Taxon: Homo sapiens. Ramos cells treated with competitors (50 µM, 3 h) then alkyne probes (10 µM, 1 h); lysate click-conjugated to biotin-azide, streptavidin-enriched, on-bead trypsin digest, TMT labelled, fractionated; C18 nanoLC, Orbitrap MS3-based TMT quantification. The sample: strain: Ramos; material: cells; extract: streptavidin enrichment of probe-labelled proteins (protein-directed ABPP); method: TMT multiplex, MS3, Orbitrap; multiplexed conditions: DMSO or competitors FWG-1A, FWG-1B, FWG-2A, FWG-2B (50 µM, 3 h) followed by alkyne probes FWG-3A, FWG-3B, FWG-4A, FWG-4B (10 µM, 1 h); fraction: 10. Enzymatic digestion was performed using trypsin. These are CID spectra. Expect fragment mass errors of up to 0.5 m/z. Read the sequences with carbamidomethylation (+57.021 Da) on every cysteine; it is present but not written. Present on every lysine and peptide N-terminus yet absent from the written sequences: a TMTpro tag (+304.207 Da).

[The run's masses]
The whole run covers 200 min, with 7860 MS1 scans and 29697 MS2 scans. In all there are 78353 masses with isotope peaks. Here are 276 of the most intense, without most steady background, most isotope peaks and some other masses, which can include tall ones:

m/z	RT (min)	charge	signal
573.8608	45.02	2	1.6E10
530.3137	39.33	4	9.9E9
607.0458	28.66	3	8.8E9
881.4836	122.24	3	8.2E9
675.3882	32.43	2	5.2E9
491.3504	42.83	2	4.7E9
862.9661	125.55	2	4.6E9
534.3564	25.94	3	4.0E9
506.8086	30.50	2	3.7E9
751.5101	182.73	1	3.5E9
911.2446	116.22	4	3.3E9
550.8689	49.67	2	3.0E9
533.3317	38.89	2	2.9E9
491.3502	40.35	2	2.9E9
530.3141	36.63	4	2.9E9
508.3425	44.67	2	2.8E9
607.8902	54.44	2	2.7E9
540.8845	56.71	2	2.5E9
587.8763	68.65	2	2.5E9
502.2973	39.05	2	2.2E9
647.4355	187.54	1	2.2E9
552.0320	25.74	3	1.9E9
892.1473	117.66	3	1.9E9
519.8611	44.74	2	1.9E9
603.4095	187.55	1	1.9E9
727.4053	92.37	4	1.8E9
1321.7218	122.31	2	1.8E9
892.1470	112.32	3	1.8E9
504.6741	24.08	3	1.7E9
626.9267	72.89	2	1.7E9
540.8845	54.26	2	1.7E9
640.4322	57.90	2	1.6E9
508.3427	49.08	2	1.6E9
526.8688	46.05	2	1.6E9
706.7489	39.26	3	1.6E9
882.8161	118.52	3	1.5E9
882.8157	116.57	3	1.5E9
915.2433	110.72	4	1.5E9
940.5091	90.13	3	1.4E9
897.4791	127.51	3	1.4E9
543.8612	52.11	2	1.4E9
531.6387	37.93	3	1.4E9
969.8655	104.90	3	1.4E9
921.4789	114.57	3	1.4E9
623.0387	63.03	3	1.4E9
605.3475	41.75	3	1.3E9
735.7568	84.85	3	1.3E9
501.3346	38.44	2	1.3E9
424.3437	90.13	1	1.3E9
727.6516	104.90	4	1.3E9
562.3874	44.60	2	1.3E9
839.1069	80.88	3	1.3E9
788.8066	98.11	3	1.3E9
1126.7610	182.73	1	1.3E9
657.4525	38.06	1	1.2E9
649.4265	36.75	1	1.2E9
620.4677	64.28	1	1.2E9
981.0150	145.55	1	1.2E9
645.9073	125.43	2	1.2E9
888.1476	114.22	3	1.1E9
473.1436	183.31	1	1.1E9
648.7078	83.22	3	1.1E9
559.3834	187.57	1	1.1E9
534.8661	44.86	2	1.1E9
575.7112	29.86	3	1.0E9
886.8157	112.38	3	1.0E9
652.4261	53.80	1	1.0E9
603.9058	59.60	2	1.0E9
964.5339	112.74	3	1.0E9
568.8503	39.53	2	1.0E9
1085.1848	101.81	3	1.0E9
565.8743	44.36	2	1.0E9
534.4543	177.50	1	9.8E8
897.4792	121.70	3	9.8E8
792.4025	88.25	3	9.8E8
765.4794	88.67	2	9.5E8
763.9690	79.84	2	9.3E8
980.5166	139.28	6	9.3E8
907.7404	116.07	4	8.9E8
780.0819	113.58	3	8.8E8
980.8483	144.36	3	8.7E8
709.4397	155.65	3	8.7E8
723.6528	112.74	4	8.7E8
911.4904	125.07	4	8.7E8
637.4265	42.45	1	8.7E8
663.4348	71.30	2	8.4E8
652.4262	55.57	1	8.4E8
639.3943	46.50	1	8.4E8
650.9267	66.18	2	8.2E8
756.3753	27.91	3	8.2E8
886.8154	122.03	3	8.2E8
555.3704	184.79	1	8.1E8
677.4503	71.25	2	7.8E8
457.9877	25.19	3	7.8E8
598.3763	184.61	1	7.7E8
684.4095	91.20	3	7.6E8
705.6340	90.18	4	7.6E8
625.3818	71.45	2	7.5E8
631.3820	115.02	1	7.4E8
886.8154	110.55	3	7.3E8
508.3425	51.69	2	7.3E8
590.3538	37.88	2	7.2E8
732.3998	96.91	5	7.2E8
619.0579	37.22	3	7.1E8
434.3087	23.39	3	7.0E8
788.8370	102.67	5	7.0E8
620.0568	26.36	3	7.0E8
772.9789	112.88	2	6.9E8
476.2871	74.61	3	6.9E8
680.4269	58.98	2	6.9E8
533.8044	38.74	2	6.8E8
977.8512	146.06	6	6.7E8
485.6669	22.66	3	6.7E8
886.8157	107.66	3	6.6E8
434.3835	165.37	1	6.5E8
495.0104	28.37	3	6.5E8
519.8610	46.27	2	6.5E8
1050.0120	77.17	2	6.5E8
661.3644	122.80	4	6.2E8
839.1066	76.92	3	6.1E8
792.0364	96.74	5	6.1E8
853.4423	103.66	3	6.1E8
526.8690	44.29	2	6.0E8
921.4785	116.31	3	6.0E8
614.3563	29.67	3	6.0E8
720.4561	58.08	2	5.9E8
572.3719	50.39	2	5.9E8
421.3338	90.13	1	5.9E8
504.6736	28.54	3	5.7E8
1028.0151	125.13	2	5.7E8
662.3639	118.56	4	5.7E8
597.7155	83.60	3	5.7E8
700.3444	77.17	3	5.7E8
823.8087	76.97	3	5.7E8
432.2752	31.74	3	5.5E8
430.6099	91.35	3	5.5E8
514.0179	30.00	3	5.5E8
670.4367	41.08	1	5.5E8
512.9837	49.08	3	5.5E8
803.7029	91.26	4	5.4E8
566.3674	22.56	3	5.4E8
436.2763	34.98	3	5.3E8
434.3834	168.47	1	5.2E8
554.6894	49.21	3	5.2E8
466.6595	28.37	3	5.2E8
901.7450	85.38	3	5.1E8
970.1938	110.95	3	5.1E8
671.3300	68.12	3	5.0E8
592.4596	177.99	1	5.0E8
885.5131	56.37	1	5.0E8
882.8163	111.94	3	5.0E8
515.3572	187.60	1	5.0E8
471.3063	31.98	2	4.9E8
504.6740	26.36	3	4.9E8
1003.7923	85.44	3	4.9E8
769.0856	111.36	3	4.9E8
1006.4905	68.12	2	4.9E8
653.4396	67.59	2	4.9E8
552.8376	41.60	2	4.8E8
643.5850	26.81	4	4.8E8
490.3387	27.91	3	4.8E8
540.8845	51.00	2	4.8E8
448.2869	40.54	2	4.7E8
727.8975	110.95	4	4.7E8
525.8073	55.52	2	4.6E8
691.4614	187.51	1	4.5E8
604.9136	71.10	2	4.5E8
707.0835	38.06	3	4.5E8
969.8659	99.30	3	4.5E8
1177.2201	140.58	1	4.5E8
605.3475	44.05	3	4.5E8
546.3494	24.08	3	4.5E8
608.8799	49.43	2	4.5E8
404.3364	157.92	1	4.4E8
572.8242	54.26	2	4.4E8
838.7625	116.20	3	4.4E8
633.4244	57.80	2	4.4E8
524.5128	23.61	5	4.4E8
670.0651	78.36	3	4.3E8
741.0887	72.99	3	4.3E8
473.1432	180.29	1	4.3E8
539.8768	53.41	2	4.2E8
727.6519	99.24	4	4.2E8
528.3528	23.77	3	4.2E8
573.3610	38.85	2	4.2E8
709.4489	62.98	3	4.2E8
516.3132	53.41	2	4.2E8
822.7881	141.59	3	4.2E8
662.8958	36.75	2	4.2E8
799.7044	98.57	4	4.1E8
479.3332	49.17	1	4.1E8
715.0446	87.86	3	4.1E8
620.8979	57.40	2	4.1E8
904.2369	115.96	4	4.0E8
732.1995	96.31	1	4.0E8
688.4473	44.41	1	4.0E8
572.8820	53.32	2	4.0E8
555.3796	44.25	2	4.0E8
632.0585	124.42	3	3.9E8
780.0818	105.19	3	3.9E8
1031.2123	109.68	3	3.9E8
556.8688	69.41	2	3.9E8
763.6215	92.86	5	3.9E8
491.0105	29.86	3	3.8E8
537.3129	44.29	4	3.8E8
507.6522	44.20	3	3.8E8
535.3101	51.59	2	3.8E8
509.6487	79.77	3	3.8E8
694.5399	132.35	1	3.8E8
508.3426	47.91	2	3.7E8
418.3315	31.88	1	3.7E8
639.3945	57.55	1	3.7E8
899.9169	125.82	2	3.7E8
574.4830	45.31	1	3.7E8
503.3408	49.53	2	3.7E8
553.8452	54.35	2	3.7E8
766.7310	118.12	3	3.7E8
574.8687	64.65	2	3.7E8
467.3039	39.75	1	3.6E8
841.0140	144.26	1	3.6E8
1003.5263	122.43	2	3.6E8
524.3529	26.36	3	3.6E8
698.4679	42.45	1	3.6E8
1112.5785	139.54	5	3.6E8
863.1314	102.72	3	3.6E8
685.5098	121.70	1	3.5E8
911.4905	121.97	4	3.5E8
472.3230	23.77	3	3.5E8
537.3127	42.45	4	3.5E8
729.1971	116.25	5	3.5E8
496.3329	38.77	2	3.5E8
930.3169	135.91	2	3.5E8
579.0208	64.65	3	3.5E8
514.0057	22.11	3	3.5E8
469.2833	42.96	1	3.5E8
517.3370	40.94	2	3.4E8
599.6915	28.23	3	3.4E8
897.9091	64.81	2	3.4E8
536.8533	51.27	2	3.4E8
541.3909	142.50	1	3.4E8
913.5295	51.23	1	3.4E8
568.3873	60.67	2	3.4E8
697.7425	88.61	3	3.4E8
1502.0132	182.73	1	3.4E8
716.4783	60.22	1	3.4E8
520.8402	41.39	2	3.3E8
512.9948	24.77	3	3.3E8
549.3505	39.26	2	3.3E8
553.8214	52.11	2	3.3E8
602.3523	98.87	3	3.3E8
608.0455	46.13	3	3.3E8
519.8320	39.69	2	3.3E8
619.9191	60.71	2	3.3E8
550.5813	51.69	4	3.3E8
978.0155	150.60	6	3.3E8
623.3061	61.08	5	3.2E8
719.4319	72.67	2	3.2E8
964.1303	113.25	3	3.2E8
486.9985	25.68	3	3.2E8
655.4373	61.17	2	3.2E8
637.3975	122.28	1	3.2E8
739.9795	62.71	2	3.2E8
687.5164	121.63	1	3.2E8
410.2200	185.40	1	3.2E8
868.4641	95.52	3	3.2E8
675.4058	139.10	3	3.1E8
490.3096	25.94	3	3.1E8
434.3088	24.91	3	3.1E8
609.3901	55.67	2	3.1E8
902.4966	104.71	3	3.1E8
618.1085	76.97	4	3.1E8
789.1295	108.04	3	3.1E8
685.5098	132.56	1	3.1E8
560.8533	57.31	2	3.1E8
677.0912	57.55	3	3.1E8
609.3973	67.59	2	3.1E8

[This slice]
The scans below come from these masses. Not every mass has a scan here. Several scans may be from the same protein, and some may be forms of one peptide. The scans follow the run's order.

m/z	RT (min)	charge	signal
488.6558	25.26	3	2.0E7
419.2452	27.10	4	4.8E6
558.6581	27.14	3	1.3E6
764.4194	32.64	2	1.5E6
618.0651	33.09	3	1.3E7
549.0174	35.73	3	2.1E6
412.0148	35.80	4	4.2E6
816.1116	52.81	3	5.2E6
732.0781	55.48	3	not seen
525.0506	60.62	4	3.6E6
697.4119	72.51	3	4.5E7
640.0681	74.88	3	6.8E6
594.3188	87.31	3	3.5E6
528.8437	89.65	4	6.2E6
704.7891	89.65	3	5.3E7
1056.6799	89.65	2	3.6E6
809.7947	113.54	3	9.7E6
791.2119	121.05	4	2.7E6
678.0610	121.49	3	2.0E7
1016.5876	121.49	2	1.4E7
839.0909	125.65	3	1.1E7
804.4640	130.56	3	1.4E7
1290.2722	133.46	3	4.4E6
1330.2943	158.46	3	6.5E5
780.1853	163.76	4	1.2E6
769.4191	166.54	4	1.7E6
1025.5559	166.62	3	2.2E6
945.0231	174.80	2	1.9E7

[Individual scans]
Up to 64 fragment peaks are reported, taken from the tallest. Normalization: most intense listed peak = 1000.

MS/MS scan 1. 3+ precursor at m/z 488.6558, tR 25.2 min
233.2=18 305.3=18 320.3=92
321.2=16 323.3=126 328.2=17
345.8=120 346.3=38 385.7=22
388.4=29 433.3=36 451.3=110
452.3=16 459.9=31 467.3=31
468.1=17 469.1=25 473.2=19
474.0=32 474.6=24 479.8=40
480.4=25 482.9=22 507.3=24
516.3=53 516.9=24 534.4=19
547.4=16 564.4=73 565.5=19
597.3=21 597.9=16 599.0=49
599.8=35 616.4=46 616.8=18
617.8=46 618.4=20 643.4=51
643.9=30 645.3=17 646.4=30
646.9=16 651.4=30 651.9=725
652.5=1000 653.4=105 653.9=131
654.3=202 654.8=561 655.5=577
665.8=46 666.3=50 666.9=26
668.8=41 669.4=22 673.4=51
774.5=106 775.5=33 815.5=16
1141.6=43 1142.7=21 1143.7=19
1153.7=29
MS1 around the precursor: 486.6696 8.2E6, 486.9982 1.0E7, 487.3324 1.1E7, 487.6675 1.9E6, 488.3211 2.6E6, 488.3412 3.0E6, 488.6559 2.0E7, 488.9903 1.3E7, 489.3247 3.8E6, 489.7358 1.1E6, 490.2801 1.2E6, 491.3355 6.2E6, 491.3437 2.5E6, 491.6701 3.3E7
Call: QTRPILK
Probability correct: 0.90
Protein: Keratin, type I cytoskeletal 16 (KRT16, P08779) (or a close relative), a common contaminant
Fragment matches: y1 at 451.3, y2 at 564.4, y4 at 774.5, b3^2+ at 345.8, b3-NH3 at 673.4, y1 isotope at 452.3, y2 isotope at 565.5, y4 isotope at 775.5

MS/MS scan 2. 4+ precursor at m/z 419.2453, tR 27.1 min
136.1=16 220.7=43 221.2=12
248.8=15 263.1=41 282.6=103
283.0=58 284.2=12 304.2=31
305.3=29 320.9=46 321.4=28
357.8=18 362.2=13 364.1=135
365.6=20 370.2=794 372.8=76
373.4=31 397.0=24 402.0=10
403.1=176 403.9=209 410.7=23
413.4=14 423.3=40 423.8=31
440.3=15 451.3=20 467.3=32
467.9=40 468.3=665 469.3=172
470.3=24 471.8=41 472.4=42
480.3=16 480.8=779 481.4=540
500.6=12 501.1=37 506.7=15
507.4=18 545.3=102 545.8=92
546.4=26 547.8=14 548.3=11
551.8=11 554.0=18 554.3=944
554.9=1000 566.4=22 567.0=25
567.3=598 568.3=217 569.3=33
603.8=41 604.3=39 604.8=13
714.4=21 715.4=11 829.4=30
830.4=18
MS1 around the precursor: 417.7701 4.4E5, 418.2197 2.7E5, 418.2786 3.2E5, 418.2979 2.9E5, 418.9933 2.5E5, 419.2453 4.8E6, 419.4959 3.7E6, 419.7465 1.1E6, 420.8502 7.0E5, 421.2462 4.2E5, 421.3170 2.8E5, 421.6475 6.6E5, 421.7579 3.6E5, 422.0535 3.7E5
Call: YVFDTHKR
Probability correct: 0.99
Protein: Selenocysteine-specific elongation factor (EEFSEC, P57772)
Fragment matches: y2^2+ at 304.2, y3^2+ at 372.8, y4^2+ at 423.3, y4^3+ at 282.6, y5^2+ at 480.8, y6^2+ at 554.3, y6^3+ at 370.2, y7^2+ at 603.8, y7^3+ at 403.1, b1 at 468.3, b2 at 567.3, b3 at 714.4, b4 at 829.4, y6-H2O^2+ at 545.3, b1 isotope at 469.3, b2 isotope at 568.3, b3 isotope at 715.4, b4 isotope at 830.4

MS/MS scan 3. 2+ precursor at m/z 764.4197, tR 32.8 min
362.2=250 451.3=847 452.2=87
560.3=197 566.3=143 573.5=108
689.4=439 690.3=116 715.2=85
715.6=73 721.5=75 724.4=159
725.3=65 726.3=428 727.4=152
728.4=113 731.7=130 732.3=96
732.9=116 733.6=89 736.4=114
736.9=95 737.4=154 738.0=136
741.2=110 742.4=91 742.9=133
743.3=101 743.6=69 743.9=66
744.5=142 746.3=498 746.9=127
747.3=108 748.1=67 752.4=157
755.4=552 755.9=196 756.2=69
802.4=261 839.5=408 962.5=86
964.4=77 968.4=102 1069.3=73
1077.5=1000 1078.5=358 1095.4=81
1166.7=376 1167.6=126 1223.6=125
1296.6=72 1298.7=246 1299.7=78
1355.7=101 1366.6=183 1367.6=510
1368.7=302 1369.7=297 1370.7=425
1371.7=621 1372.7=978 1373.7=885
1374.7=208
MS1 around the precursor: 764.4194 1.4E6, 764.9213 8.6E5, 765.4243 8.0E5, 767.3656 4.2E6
Call: GPTEICDK
Probability correct: 0.99
Protein: UPF0729 protein C18orf32 (C18orf32, Q8TCD1)
Fragment matches: y1 at 451.3, y2 at 566.3, y3 at 726.3, y4 at 839.5, y5 at 968.4, y7 at 1166.7, b1 at 362.2, b3 at 560.3, b4 at 689.4, b5 at 802.4, b6 at 962.5, b7 at 1077.5, p-H2O^2+ at 755.4, y1 isotope at 452.2, b4 isotope at 690.3, y3 isotope at 727.4, b7 isotope at 1078.5, y7 isotope at 1167.6

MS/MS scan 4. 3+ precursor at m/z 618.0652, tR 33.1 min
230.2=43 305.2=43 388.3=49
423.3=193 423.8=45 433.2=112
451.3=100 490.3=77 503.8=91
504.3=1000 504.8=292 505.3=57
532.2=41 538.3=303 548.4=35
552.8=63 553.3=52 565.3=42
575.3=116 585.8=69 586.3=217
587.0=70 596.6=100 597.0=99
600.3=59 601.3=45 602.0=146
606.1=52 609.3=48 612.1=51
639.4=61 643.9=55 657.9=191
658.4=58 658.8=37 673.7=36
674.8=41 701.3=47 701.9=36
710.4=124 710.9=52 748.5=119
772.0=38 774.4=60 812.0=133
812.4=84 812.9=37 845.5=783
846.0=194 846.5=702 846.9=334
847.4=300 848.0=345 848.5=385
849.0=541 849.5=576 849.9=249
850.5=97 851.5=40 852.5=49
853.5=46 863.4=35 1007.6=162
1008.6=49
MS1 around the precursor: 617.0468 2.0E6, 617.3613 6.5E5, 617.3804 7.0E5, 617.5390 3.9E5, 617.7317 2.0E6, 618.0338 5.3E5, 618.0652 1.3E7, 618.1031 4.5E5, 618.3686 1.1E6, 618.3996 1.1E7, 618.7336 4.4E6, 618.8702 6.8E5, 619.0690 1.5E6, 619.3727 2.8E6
Call: QAAKPPISK
Probability correct: 0.99
Protein: ATPase family AAA domain-containing protein 2 (ATAD2, Q6PL18)
Fragment matches: y1 at 451.3, y2 at 538.3, y4 at 748.5, y5 at 845.5, y5^2+ at 423.3, y6^2+ at 639.4, y7^2+ at 674.8, y8^2+ at 710.4, b1 at 433.2, b3 at 575.3, b4 at 1007.6, b4^2+ at 504.8, b5^2+ at 552.8, b7^2+ at 657.9, b4 isotope at 1008.6

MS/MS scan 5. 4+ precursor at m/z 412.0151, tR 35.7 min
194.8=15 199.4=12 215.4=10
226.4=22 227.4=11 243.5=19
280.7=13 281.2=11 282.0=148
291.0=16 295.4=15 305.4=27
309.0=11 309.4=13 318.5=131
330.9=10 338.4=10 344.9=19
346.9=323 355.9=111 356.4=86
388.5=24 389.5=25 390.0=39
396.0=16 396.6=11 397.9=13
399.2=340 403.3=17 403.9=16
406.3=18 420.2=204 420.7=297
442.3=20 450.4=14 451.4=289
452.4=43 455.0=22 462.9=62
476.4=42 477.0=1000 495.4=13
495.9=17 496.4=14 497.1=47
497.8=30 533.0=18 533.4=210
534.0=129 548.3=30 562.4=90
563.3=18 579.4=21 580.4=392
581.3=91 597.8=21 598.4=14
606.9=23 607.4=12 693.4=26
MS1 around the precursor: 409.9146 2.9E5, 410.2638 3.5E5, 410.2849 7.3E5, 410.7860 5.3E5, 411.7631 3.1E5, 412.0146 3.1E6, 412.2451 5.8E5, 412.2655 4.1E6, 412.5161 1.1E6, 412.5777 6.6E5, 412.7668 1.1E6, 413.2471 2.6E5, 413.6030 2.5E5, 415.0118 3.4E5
Call: RLQHLLEK
Probability correct: 0.95
Protein: Lymphoid-specific helicase (HELLS, Q9NRZ9)
Fragment matches: y1 at 451.4, y1^2+ at 226.4, y2 at 580.4, y3 at 693.4, b4^2+ at 420.7, b5^2+ at 477.0, b5^3+ at 318.5, b6^2+ at 533.4, b6^3+ at 355.9, b7^2+ at 597.8, b7^3+ at 399.2, y2-H2O at 562.4, y1 isotope at 452.4, y2-H2O isotope at 563.3, y2 isotope at 581.3

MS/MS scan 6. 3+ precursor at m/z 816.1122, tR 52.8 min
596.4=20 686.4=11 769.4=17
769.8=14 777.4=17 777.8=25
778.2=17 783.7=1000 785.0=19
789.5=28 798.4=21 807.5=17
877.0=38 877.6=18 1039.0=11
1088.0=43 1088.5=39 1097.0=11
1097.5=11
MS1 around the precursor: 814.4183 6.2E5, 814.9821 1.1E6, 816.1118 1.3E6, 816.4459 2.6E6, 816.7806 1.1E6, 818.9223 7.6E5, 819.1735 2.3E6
Call: KPNIFYSGPAS(+79.97)PARPR
Probability correct: 0.30
Could also be: KPNIFYS(+79.97)GPASPARPR (prob. 0.20)
The doubt is over which residue is modified.
Protein: ATPase family AAA domain-containing protein 2 (ATAD2, Q6PL18), if the peptide is right
Fragment matches for the first candidate: y5 at 596.4, b14^2+ at 1088.5, b11-H3PO4^2+ at 877.0, p-H3PO4^3+ at 783.7

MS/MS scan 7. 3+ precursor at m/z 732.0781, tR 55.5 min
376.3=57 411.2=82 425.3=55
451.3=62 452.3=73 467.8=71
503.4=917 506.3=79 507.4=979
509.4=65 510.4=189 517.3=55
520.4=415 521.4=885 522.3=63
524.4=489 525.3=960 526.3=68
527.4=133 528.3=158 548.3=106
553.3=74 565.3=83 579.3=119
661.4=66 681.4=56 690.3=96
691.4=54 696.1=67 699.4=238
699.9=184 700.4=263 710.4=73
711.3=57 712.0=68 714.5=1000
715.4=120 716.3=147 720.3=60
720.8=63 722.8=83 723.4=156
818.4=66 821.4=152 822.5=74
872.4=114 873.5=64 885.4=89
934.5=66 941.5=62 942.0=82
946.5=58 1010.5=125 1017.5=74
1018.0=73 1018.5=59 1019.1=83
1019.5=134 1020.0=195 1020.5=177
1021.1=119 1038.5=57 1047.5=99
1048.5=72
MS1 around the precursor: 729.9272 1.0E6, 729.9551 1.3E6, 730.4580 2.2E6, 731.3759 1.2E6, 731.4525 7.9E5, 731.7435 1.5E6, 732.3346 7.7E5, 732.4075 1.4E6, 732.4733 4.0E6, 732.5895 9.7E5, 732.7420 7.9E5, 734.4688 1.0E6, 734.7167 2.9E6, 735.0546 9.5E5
Call: GGSPFAIVITQQHQIHR via the M+1 peak
Probability correct: 0.90
Protein: Nuclear receptor coactivator 5 (NCOA5, Q9HCD5)
Fragment matches: y3 at 425.3, y4 at 553.3, y5 at 690.3, y6 at 818.4, y7 at 946.5, y8 at 1047.5, y8^2+ at 524.4, y12^2+ at 722.8, b3 at 506.3, b6 at 821.4, b7 at 934.5, b8^2+ at 517.3, b14^2+ at 885.4, b15^2+ at 942.0, b16^2+ at 1010.5, y5 isotope at 691.4, b6 isotope at 822.5, y8 isotope at 1048.5

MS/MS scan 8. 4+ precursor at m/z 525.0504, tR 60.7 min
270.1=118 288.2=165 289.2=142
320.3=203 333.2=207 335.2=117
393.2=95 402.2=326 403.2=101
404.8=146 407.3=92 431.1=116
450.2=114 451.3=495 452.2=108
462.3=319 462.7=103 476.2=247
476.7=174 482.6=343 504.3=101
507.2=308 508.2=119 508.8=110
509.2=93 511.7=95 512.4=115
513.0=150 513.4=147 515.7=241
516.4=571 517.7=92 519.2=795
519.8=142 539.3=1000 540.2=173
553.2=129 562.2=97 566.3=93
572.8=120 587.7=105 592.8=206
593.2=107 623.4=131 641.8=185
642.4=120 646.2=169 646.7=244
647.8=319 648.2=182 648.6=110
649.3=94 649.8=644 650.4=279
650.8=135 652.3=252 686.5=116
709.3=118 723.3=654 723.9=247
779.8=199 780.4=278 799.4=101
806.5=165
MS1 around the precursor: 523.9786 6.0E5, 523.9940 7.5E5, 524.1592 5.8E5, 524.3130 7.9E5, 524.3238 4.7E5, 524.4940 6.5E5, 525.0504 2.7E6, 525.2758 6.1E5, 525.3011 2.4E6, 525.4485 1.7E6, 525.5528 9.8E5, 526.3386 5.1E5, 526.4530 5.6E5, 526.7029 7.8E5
Call: AKDNFNFLHLNR
Probability correct: 0.99
Protein: ATPase family AAA domain-containing protein 2 (ATAD2, Q6PL18)
Fragment matches: y3 at 402.2, y4 at 539.3, y5 at 652.3, y6 at 799.4, y9^2+ at 587.7, b3^2+ at 462.3, b4^2+ at 519.2, b6^2+ at 649.8, b7^2+ at 723.3, y3 isotope at 403.2, y4 isotope at 540.2

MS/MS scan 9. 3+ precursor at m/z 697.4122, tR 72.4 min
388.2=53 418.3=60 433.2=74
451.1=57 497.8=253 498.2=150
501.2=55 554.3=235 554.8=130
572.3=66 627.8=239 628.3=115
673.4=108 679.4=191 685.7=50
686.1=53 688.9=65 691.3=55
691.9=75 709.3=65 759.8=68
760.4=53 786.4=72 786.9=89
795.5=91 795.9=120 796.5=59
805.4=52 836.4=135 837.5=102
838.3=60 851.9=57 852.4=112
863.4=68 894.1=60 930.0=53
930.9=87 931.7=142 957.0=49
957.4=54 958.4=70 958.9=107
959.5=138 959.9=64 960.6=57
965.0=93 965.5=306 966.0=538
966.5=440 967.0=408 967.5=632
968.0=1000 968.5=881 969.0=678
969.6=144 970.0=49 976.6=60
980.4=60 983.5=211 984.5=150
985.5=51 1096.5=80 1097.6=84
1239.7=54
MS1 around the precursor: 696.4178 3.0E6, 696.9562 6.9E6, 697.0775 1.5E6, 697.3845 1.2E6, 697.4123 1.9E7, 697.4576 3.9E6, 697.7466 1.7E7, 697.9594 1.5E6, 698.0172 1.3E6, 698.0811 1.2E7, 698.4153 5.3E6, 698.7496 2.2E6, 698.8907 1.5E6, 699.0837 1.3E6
Call: KQEIFYTAIVNR
Probability correct: 0.99
Protein: Lymphoid-specific helicase (HELLS, Q9NRZ9)
Fragment matches: y3 at 388.2, y4 at 501.2, y5 at 572.3, y6 at 673.4, y7 at 836.4, y8 at 983.5, y9 at 1096.5, b2^2+ at 433.2, b3^2+ at 497.8, b4^2+ at 554.8, b5^2+ at 627.8, b7^2+ at 759.8, b8^2+ at 795.9, b9^2+ at 852.4, b11^2+ at 958.9, b3-H2O at 976.6, a3 at 966.5, b8-NH3^2+ or b8-H2O^2+ at 786.9, y8 isotope at 984.5

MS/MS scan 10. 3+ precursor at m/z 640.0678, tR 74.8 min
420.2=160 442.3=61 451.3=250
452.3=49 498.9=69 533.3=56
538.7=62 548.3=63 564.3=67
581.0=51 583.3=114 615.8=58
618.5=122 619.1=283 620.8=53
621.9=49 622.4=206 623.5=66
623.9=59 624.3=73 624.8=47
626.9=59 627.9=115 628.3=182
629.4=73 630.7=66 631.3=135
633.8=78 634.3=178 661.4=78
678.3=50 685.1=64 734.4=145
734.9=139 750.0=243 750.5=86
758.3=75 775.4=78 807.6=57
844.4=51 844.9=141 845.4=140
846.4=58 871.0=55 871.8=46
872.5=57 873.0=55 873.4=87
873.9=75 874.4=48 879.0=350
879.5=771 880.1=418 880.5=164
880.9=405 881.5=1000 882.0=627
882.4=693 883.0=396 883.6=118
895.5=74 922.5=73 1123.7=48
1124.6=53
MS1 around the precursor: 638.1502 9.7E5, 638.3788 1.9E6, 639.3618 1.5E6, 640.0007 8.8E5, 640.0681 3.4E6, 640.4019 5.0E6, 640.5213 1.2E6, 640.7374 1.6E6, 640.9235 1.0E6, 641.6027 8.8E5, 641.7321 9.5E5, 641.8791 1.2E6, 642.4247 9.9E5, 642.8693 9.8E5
Call: DLQNFLKK
Probability correct: 0.90
Protein: Protein S100-A9 (S100A9, P06702)
Fragment matches: y1 at 451.3, y7^2+ at 750.0, b1 at 420.2, b2 at 533.3, b3 at 661.4, b4 at 775.4, b5 at 922.5, b7^2+ at 734.4, p-H2O^3+ at 634.3, y1 isotope at 452.3

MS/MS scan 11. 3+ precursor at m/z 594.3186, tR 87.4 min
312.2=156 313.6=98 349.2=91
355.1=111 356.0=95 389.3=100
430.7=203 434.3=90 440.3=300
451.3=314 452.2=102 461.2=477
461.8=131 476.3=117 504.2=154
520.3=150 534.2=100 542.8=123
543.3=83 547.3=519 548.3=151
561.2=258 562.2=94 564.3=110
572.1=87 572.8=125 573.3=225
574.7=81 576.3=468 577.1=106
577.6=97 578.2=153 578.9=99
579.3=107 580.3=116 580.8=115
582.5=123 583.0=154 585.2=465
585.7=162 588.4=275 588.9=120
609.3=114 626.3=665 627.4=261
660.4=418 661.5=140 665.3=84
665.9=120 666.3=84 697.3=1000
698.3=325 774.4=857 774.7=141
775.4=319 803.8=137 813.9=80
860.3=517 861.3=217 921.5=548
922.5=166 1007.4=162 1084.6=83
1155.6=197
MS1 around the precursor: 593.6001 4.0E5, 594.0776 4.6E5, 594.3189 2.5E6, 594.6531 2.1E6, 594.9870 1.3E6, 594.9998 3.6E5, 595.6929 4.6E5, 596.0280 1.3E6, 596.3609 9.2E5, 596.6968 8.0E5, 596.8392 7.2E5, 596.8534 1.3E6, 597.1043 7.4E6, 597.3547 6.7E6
Call: ELLNFYAWQHR
Probability correct: 0.99
Protein: Ribosomal RNA-processing protein 7 homolog A (RRP7A, Q9Y3A4)
Fragment matches: y2 at 312.2, y3 at 440.3, y4 at 626.3, y4^2+ at 313.6, y5 at 697.3, y5^2+ at 349.2, y6 at 860.3, y6^2+ at 430.7, y7 at 1007.4, y7^2+ at 504.2, y8^2+ at 561.2, b1 at 434.3, b2 at 547.3, b3 at 660.4, b4 at 774.4, b5 at 921.5, b5^2+ at 461.2, b6 at 1084.6, b6^2+ at 542.8, b7 at 1155.6, b7^2+ at 578.2, b10^2+ at 803.8, p-H2O^3+ at 588.4, b2 isotope at 548.3, y4 isotope at 627.4, b3 isotope at 661.5, y5 isotope at 698.3, y6 isotope at 861.3, b5 isotope at 922.5

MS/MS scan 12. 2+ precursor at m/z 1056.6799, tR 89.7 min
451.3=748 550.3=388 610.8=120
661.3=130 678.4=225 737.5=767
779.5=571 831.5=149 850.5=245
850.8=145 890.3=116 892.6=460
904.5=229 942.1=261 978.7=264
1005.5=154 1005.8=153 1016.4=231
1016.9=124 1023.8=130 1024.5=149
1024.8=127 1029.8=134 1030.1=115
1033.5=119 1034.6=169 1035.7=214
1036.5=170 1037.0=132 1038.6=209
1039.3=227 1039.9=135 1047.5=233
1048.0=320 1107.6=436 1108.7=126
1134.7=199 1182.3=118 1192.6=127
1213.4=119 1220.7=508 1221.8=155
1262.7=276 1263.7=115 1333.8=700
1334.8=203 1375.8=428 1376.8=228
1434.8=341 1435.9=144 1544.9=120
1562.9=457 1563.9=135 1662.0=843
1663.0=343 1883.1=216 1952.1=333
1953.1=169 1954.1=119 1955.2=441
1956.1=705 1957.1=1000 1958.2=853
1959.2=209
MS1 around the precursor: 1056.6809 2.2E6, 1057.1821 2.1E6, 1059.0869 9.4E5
Call: KIQEILTQVK
Probability correct: 0.99
Protein: Insulin-like growth factor 2 mRNA-binding protein 3 (IGF2BP3, O00425)
Fragment matches: y1 at 451.3, y2 at 550.3, y3 at 678.4, y4 at 779.5, y5 at 892.6, y6 at 1005.5, y7 at 1134.7, y8 at 1262.7, y9 at 1375.8, b1 at 737.5, b2 at 850.5, b3 at 978.7, b4 at 1107.6, b5 at 1220.7, b5^2+ at 610.8, b6 at 1333.8, b7 at 1434.8, b8 at 1562.9, b9 at 1662.0, b9^2+ at 831.5, y3-NH3 at 661.3, b8-H2O at 1544.9, p-H2O^2+ at 1048.0, b4 isotope at 1108.7, b5 isotope at 1221.8, y8 isotope at 1263.7, b6 isotope at 1334.8, y9 isotope at 1376.8, b7 isotope at 1435.9, b8 isotope at 1563.9, b9 isotope at 1663.0

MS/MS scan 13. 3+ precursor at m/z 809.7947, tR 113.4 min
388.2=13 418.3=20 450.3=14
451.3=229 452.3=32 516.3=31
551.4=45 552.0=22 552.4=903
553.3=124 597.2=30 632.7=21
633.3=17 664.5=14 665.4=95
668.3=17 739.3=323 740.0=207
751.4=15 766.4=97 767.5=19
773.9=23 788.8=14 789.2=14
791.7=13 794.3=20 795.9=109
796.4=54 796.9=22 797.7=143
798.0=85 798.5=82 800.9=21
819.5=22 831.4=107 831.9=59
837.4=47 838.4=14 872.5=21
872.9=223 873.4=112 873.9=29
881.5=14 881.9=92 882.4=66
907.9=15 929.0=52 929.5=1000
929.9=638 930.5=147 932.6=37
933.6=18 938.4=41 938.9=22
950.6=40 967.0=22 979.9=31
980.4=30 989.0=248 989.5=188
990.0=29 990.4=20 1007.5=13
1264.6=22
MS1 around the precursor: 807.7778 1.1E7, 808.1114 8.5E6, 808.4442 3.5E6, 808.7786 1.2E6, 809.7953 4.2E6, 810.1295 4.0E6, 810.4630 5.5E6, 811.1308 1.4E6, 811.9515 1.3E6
Call: ISVM(+15.99)GGEQAANVLATITK
Probability correct: 0.99
Protein: Methylcrotonoyl-CoA carboxylase beta chain, mitochondrial (MCCC2, Q9HCC0)
Fragment matches: y1 at 451.3, y2 at 552.4, y3 at 665.4, y4 at 766.4, y6 at 950.6, b1 at 418.3, b4 at 751.4, b9^2+ at 597.2, b10 at 1264.6, b10^2+ at 632.7, b12^2+ at 739.3, b13^2+ at 795.9, b14^2+ at 831.4, b15^2+ at 881.9, b16^2+ at 938.4, b17^2+ at 989.0, y5-H2O at 819.5, y6-H2O at 932.6, b15-H2O^2+ at 872.9, b16-H2O^2+ at 929.5, y1 isotope at 452.3, y2 isotope at 553.3, y4 isotope at 767.5, y6-H2O isotope at 933.6

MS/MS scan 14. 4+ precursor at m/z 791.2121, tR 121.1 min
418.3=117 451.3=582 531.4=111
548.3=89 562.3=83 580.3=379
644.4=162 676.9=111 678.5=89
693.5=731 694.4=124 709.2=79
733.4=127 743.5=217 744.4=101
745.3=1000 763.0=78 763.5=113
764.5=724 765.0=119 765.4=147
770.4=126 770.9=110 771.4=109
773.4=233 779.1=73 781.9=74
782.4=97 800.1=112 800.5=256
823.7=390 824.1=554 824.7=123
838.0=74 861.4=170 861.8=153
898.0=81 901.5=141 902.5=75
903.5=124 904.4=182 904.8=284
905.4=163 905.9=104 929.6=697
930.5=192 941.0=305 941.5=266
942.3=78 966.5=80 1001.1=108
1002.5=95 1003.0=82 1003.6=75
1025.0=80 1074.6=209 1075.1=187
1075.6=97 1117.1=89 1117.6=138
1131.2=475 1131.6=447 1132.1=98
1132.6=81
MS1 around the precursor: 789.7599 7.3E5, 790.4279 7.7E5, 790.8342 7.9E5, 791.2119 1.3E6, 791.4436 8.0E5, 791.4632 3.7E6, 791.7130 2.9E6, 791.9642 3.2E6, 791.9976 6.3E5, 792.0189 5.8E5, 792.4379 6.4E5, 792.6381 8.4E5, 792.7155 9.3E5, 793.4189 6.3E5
Call: ILIVGEPGFGQGSHLAPAVIHALEK
Probability correct: 0.99
Protein: ATPase family AAA domain-containing protein 2 (ATAD2, Q6PL18)
Fragment matches: y1 at 451.3, y2 at 580.3, y3 at 693.5, y4 at 764.5, y5 at 901.5, y10^2+ at 676.9, y11^2+ at 733.4, y16^2+ at 966.5, y19^2+ at 1117.6, y19^3+ at 745.3, b1 at 418.3, b2 at 531.4, b3 at 644.4, b4 at 743.5, b5 at 800.5, b6 at 929.6, b16^2+ at 941.0, b18^2+ at 1025.0, b19^2+ at 1074.6, b20^2+ at 1131.2, b22^3+ at 824.1, y2-H2O at 562.3, y3 isotope at 694.4, b4 isotope at 744.4, y5 isotope at 902.5, b6 isotope at 930.5

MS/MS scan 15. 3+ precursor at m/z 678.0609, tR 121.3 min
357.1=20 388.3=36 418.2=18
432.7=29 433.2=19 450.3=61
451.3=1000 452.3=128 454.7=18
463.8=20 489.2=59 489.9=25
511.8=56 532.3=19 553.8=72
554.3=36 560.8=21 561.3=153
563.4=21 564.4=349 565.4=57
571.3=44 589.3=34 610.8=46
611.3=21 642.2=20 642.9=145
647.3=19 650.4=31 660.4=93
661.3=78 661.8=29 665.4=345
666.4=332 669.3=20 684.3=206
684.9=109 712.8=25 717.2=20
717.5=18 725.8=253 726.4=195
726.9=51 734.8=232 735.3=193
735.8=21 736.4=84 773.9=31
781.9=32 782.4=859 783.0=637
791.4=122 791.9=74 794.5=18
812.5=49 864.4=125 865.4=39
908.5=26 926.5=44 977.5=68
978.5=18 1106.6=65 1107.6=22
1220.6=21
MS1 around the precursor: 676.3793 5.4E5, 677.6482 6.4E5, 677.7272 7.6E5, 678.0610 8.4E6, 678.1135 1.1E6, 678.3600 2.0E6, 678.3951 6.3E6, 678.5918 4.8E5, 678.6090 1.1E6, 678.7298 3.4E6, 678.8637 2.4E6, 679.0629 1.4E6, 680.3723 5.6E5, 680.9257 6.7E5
Call: LNGFQLENFTLK
Probability correct: 0.99
Protein: Insulin-like growth factor 2 mRNA-binding protein 3 (IGF2BP3, O00425)
Fragment matches: y1 at 451.3, y2 at 564.4, y3 at 665.4, y4 at 812.5, y5 at 926.5, b3 at 589.3, b5 at 864.4, b6 at 977.5, b6^2+ at 489.2, b7 at 1106.6, b7^2+ at 553.8, b8 at 1220.6, b8^2+ at 610.8, b9^2+ at 684.3, b10^2+ at 734.8, b11^2+ at 791.4, y5-H2O at 908.5, b3-H2O at 571.3, b10-H2O^2+ at 725.8, b11-H2O^2+ at 782.4, a3 at 561.3, y1 isotope at 452.3, y2 isotope at 565.4, b5 isotope at 865.4, b6 isotope at 978.5, b7 isotope at 1107.6

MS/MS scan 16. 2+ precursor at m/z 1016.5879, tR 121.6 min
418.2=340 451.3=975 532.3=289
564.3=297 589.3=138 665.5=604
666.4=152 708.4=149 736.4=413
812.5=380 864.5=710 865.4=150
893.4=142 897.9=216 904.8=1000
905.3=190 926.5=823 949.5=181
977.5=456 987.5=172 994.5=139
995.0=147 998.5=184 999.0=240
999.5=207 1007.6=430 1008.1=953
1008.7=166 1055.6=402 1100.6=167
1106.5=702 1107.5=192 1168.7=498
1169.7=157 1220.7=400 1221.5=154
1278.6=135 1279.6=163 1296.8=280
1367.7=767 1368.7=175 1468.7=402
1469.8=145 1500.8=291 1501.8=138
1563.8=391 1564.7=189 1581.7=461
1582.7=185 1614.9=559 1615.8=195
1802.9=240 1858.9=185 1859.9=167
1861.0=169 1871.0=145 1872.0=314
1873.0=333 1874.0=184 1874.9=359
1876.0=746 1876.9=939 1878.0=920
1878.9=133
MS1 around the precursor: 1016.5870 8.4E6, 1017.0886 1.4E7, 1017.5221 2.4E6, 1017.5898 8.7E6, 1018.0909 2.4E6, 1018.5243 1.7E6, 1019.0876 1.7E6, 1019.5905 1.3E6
Same neutral mass as scan 15, in a different charge state and at about the same time. Recurring here: that scan's b6, b7, b8, y1, y2, y3, y4 and y5.
Call: LNGFQLENFTLK
Probability correct: 0.99
Protein: Insulin-like growth factor 2 mRNA-binding protein 3 (IGF2BP3, O00425)
Fragment matches: y1 at 451.3, y2 at 564.3, y3 at 665.5, y4 at 812.5, y5 at 926.5, y6 at 1055.6, y7 at 1168.7, y8 at 1296.8, y10 at 1500.8, y11 at 1614.9, b1 at 418.2, b2 at 532.3, b3 at 589.3, b4 at 736.4, b5 at 864.5, b6 at 977.5, b7 at 1106.5, b8 at 1220.7, b9 at 1367.7, b10 at 1468.7, b11 at 1581.7, y8-NH3 at 1279.6, b11-H2O at 1563.8, a4 at 708.4, a6 at 949.5, p-H2O^2+ at 1008.1, y3 isotope at 666.4, b5 isotope at 865.4, b7 isotope at 1107.5, y7 isotope at 1169.7, b8 isotope at 1221.5, b9 isotope at 1368.7, b10 isotope at 1469.8, y10 isotope at 1501.8, b11-H2O isotope at 1564.7, b11 isotope at 1582.7, y11 isotope at 1615.8

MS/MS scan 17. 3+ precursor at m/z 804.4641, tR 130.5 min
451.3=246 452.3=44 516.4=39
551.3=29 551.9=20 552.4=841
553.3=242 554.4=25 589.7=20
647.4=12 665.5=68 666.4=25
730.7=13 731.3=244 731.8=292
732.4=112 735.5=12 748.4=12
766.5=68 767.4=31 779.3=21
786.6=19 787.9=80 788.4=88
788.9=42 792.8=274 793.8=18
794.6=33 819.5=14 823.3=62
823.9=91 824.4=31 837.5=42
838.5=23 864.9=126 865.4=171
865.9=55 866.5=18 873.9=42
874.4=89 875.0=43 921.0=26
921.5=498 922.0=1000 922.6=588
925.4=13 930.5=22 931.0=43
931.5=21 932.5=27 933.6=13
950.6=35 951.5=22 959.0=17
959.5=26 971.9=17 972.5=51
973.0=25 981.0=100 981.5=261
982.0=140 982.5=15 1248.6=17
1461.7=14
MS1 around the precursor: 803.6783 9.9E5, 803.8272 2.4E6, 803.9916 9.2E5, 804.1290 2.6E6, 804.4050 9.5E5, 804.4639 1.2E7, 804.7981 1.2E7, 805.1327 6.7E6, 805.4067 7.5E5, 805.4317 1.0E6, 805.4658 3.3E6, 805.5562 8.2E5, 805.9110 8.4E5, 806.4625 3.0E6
Against scan 13, the neutral mass is about 15.99 Da lighter. Shared peaks include that scan's y1, y2, y3 and y4. Moved by the same mass, divided by the ion's charge: scan 13's b10 to 1248.6, b12^2+ to 731.8, b14^2+ to 823.9, b15^2+ to 874.4, b16^2+ to 930.5.
Call: ISVMGGEQAANVLATITK
Probability correct: 0.99
Protein: Methylcrotonoyl-CoA carboxylase beta chain, mitochondrial (MCCC2, Q9HCC0)
Fragment matches: y1 at 451.3, y2 at 552.4, y3 at 665.5, y4 at 766.5, y5 at 837.5, b10 at 1248.6, b12 at 1461.7, b12^2+ at 731.8, b13^2+ at 788.4, b14^2+ at 823.9, b15^2+ at 874.4, b16^2+ at 930.5, b17^2+ at 981.5, y6-H2O at 932.5, b15-H2O^2+ at 864.9, b16-H2O^2+ at 922.0, y1 isotope at 452.3, y2 isotope at 553.3, y3 isotope at 666.4, y4 isotope at 767.4, y5 isotope at 838.5, y6-H2O isotope at 933.6

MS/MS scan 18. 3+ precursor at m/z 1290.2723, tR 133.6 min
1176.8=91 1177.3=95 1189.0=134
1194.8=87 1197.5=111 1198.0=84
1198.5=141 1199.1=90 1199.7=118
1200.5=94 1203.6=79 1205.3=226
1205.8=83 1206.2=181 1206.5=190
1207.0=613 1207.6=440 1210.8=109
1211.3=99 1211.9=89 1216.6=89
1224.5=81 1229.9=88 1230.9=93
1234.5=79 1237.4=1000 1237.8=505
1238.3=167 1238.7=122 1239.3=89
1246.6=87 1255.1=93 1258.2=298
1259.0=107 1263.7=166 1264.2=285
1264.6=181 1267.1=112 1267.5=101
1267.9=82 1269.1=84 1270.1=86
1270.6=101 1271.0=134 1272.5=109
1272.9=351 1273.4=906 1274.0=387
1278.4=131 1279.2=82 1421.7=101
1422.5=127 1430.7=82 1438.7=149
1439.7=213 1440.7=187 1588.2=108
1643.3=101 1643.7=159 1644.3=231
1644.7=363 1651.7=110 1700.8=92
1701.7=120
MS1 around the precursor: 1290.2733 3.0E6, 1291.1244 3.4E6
Call: unassigned

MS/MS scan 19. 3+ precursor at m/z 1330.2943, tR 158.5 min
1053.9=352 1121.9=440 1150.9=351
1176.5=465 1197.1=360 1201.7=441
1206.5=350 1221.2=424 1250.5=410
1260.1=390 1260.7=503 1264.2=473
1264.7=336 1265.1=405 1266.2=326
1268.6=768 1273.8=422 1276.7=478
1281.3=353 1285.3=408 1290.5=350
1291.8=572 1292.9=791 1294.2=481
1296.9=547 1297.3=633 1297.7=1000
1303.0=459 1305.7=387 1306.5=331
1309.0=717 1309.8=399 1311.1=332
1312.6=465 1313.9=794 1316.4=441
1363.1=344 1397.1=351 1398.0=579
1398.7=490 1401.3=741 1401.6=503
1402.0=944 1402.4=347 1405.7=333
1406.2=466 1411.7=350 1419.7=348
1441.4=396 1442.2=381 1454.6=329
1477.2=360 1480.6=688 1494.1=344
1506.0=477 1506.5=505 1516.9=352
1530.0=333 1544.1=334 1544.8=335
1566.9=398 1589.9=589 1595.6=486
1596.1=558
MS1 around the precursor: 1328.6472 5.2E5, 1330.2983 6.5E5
Call: unknown

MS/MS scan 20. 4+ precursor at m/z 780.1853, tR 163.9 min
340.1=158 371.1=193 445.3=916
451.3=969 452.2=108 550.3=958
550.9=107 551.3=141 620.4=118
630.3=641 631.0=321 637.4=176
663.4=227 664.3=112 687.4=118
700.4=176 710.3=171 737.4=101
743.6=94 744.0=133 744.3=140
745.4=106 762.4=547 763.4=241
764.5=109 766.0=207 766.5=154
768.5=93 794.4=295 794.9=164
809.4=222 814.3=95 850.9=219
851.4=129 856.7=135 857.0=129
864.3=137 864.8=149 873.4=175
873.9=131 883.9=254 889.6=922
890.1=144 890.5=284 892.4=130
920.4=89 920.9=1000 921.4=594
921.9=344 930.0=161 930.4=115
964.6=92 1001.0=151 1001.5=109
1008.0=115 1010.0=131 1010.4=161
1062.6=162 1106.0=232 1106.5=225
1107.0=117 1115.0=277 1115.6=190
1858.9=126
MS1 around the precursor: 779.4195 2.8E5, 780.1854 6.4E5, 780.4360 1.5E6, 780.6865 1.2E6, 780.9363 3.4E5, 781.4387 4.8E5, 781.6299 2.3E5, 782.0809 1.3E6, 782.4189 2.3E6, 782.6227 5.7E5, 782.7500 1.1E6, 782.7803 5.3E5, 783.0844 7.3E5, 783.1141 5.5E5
Call: FIVVEGLYM(+15.99)NTGTICPLPELVK
Probability correct: 0.99
Protein: Serine palmitoyltransferase 1 (SPTLC1, O15269)
Fragment matches: y1 at 451.3, y2 at 550.3, y3 at 663.4, y5 at 889.6, y5^2+ at 445.3, y8^2+ at 630.3, y10^2+ at 737.4, y11^2+ at 766.0, b5 at 892.4, b7 at 1062.6, b11^2+ at 794.4, b14 at 1858.9, b14^2+ at 930.0, b15^2+ at 1010.4, b17^2+ at 1115.0, b14-H2O^2+ at 920.9, b15-H2O^2+ at 1001.0, b17-H2O^2+ at 1106.0, y13^2+ or b13^2+ at 873.4

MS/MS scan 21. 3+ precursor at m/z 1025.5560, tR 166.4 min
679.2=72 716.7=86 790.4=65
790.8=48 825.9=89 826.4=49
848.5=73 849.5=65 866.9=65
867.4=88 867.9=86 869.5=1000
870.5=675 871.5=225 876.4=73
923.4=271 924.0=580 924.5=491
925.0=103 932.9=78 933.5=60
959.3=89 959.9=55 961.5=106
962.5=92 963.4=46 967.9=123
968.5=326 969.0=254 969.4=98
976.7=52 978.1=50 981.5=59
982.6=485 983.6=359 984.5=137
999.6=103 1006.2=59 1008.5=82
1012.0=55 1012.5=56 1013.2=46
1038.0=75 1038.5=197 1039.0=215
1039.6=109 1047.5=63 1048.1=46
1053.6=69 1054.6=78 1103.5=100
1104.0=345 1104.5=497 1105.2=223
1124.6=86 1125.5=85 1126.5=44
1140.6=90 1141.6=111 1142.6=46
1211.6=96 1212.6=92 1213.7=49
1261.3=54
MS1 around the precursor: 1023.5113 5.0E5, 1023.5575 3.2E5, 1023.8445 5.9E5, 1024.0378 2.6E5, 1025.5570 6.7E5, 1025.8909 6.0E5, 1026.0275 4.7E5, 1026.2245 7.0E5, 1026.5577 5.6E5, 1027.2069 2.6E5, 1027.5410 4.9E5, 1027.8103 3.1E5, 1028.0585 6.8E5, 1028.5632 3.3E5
Call: TEEAIIYSYGFATIASAIPAYSK
Probability correct: 0.90
Protein: Serine palmitoyltransferase 1 (SPTLC1, O15269)
Fragment matches: y5 at 869.5, y6 at 982.6, y7 at 1053.6, y8 at 1140.6, b5 at 848.5, b6 at 961.5, b7 at 1124.6, b12^2+ at 825.9, b15^2+ at 968.5, b18^2+ at 1104.0, b13-H2O^2+ at 866.9, b14-H2O^2+ or y15-H2O^2+ at 923.4, b8 or y9 at 1211.6, y5 isotope at 870.5, y6 isotope at 983.6

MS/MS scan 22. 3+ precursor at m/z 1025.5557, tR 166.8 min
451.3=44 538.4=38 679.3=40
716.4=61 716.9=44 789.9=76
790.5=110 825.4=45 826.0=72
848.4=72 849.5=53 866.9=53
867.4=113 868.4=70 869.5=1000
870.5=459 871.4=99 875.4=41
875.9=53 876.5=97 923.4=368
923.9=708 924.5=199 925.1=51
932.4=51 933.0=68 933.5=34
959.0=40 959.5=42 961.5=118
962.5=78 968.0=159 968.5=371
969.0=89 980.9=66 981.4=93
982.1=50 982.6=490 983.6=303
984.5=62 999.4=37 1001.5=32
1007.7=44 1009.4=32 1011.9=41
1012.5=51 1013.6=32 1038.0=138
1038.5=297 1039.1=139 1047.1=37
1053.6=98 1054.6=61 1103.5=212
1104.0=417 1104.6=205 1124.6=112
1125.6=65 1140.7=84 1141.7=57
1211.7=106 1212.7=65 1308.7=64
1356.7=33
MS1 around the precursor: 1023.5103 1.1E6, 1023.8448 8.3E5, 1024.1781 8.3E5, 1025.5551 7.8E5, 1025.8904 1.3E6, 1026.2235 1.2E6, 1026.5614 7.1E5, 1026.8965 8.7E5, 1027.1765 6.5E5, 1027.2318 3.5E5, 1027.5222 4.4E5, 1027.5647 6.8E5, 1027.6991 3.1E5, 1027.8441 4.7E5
The same precursor as scan 21 and at about the same time. The peaks in common include that scan's b7, b12^2+, b15^2+, b18^2+, y5, y6, y7 and y8.
Call: TEEAIIYSYGFATIASAIPAYSK
Probability correct: 0.90
Protein: Serine palmitoyltransferase 1 (SPTLC1, O15269)
Fragment matches: y1 at 451.3, y2 at 538.4, y5 at 869.5, y6 at 982.6, y7 at 1053.6, y8 at 1140.7, b5 at 848.4, b6 at 961.5, b7 at 1124.6, b11^2+ at 789.9, b12^2+ at 825.4, b15^2+ at 968.5, b17^2+ at 1047.1, b18^2+ at 1104.0, b9-H2O at 1356.7, b13-H2O^2+ at 866.9, b15-H2O^2+ at 959.0, b17-H2O^2+ at 1038.0, b14-H2O^2+ or y15-H2O^2+ at 923.4, y9 or b8 at 1211.7, y5 isotope at 870.5, b6 isotope at 962.5, y6 isotope at 983.6, y7 isotope at 1054.6, b7 isotope at 1125.6, y8 isotope at 1141.7

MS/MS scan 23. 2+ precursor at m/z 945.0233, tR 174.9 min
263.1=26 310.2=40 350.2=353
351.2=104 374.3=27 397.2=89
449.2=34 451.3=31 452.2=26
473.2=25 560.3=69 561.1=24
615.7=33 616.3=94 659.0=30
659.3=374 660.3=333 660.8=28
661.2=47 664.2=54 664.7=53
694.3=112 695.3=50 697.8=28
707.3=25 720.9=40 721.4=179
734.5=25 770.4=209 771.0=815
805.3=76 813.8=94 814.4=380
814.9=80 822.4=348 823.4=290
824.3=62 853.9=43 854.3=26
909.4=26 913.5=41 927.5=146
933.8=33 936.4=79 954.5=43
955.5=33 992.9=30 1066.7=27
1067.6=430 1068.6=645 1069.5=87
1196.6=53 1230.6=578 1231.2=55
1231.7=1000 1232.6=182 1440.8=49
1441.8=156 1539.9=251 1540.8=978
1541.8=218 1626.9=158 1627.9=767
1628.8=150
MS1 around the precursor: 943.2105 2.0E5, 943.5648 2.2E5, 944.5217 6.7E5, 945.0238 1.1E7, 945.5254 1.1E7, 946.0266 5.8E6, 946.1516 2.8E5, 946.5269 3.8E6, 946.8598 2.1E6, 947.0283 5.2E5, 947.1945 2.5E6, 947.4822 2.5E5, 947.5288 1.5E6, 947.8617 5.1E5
Call: FLEPYIYPLVSPF
Probability correct: 0.99
Protein: UPF0729 protein C18orf32 (C18orf32, Q8TCD1)
Fragment matches: y2 at 263.1, y3 at 350.2, y4 at 449.2, y6 at 659.3, y7 at 822.4, b3 at 694.3, b5 at 954.5, b6 at 1067.6, b7 at 1230.6, b9 at 1440.8, b10 at 1539.9, b11 at 1626.9, y3 isotope at 351.2, b3 isotope at 695.3, b5 isotope at 955.5

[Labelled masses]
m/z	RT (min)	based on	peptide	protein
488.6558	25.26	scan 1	QTRPILK	KRT16 (or a close relative), a contaminant
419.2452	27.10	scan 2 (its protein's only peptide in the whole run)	YVFDTHKR	EEFSEC (rests on one peptide)
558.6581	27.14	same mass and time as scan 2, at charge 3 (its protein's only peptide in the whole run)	YVFDTHKR	EEFSEC (rests on one peptide)
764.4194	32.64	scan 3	GPTEICDK	C18orf32
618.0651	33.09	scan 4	QAAKPPISK	ATAD2
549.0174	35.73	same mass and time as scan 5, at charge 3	RLQHLLEK	HELLS
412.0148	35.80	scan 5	RLQHLLEK	HELLS
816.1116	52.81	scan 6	KPNIFYSGPAS(+79.97)PARPR (only a guess)	ATAD2, if the peptide is right
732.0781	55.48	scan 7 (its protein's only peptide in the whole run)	GGSPFAIVITQQHQIHR via the M+1 peak	NCOA5 (rests on one peptide)
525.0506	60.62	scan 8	AKDNFNFLHLNR	ATAD2
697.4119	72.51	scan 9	KQEIFYTAIVNR	HELLS
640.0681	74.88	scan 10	DLQNFLKK	S100A9
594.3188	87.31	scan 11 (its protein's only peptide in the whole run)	ELLNFYAWQHR	RRP7A (rests on one peptide)
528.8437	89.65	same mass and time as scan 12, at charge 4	KIQEILTQVK	IGF2BP3
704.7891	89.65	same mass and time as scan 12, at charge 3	KIQEILTQVK	IGF2BP3
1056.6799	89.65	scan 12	KIQEILTQVK	IGF2BP3
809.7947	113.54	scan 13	ISVM(+15.99)GGEQAANVLATITK	MCCC2
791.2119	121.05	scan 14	ILIVGEPGFGQGSHLAPAVIHALEK	ATAD2
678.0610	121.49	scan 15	LNGFQLENFTLK	IGF2BP3
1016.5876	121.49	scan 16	LNGFQLENFTLK	IGF2BP3
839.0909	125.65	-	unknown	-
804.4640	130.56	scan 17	ISVMGGEQAANVLATITK	MCCC2
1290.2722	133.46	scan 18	unknown	-
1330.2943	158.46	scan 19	unknown	-
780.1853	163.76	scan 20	FIVVEGLYM(+15.99)NTGTICPLPELVK	SPTLC1
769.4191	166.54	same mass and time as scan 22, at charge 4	TEEAIIYSYGFATIASAIPAYSK	SPTLC1
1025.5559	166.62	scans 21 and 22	TEEAIIYSYGFATIASAIPAYSK	SPTLC1
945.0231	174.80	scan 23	FLEPYIYPLVSPF	C18orf32

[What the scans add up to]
- Scans 3 and 23: 2 peptides of UPF0729 protein C18orf32 (C18orf32, Q8TCD1). These scans cover residues 19-31 and 66-73 of its 76 residues.
- Scans 4, 8 and 14: 3 peptides of ATPase family AAA domain-containing protein 2 (ATAD2, Q6PL18). These scans cover residues 771-782, 795-819 and 940-948 of its 1390 residues. Scan 6 may belong here too.
- Scans 5 and 9: 2 peptides of Lymphoid-specific helicase (HELLS, Q9NRZ9). These scans cover residues 67-74 and 475-486 of its 838 residues.
- Scans 12, 15 and 16: 2 peptides of Insulin-like growth factor 2 mRNA-binding protein 3 (IGF2BP3, O00425). These scans cover residues 139-150 and 552-561 of its 579 residues.
- Scans 20, 21 and 22: 2 peptides of Serine palmitoyltransferase 1 (SPTLC1, O15269). These scans cover residues 158-180 and 241-262 of its 473 residues.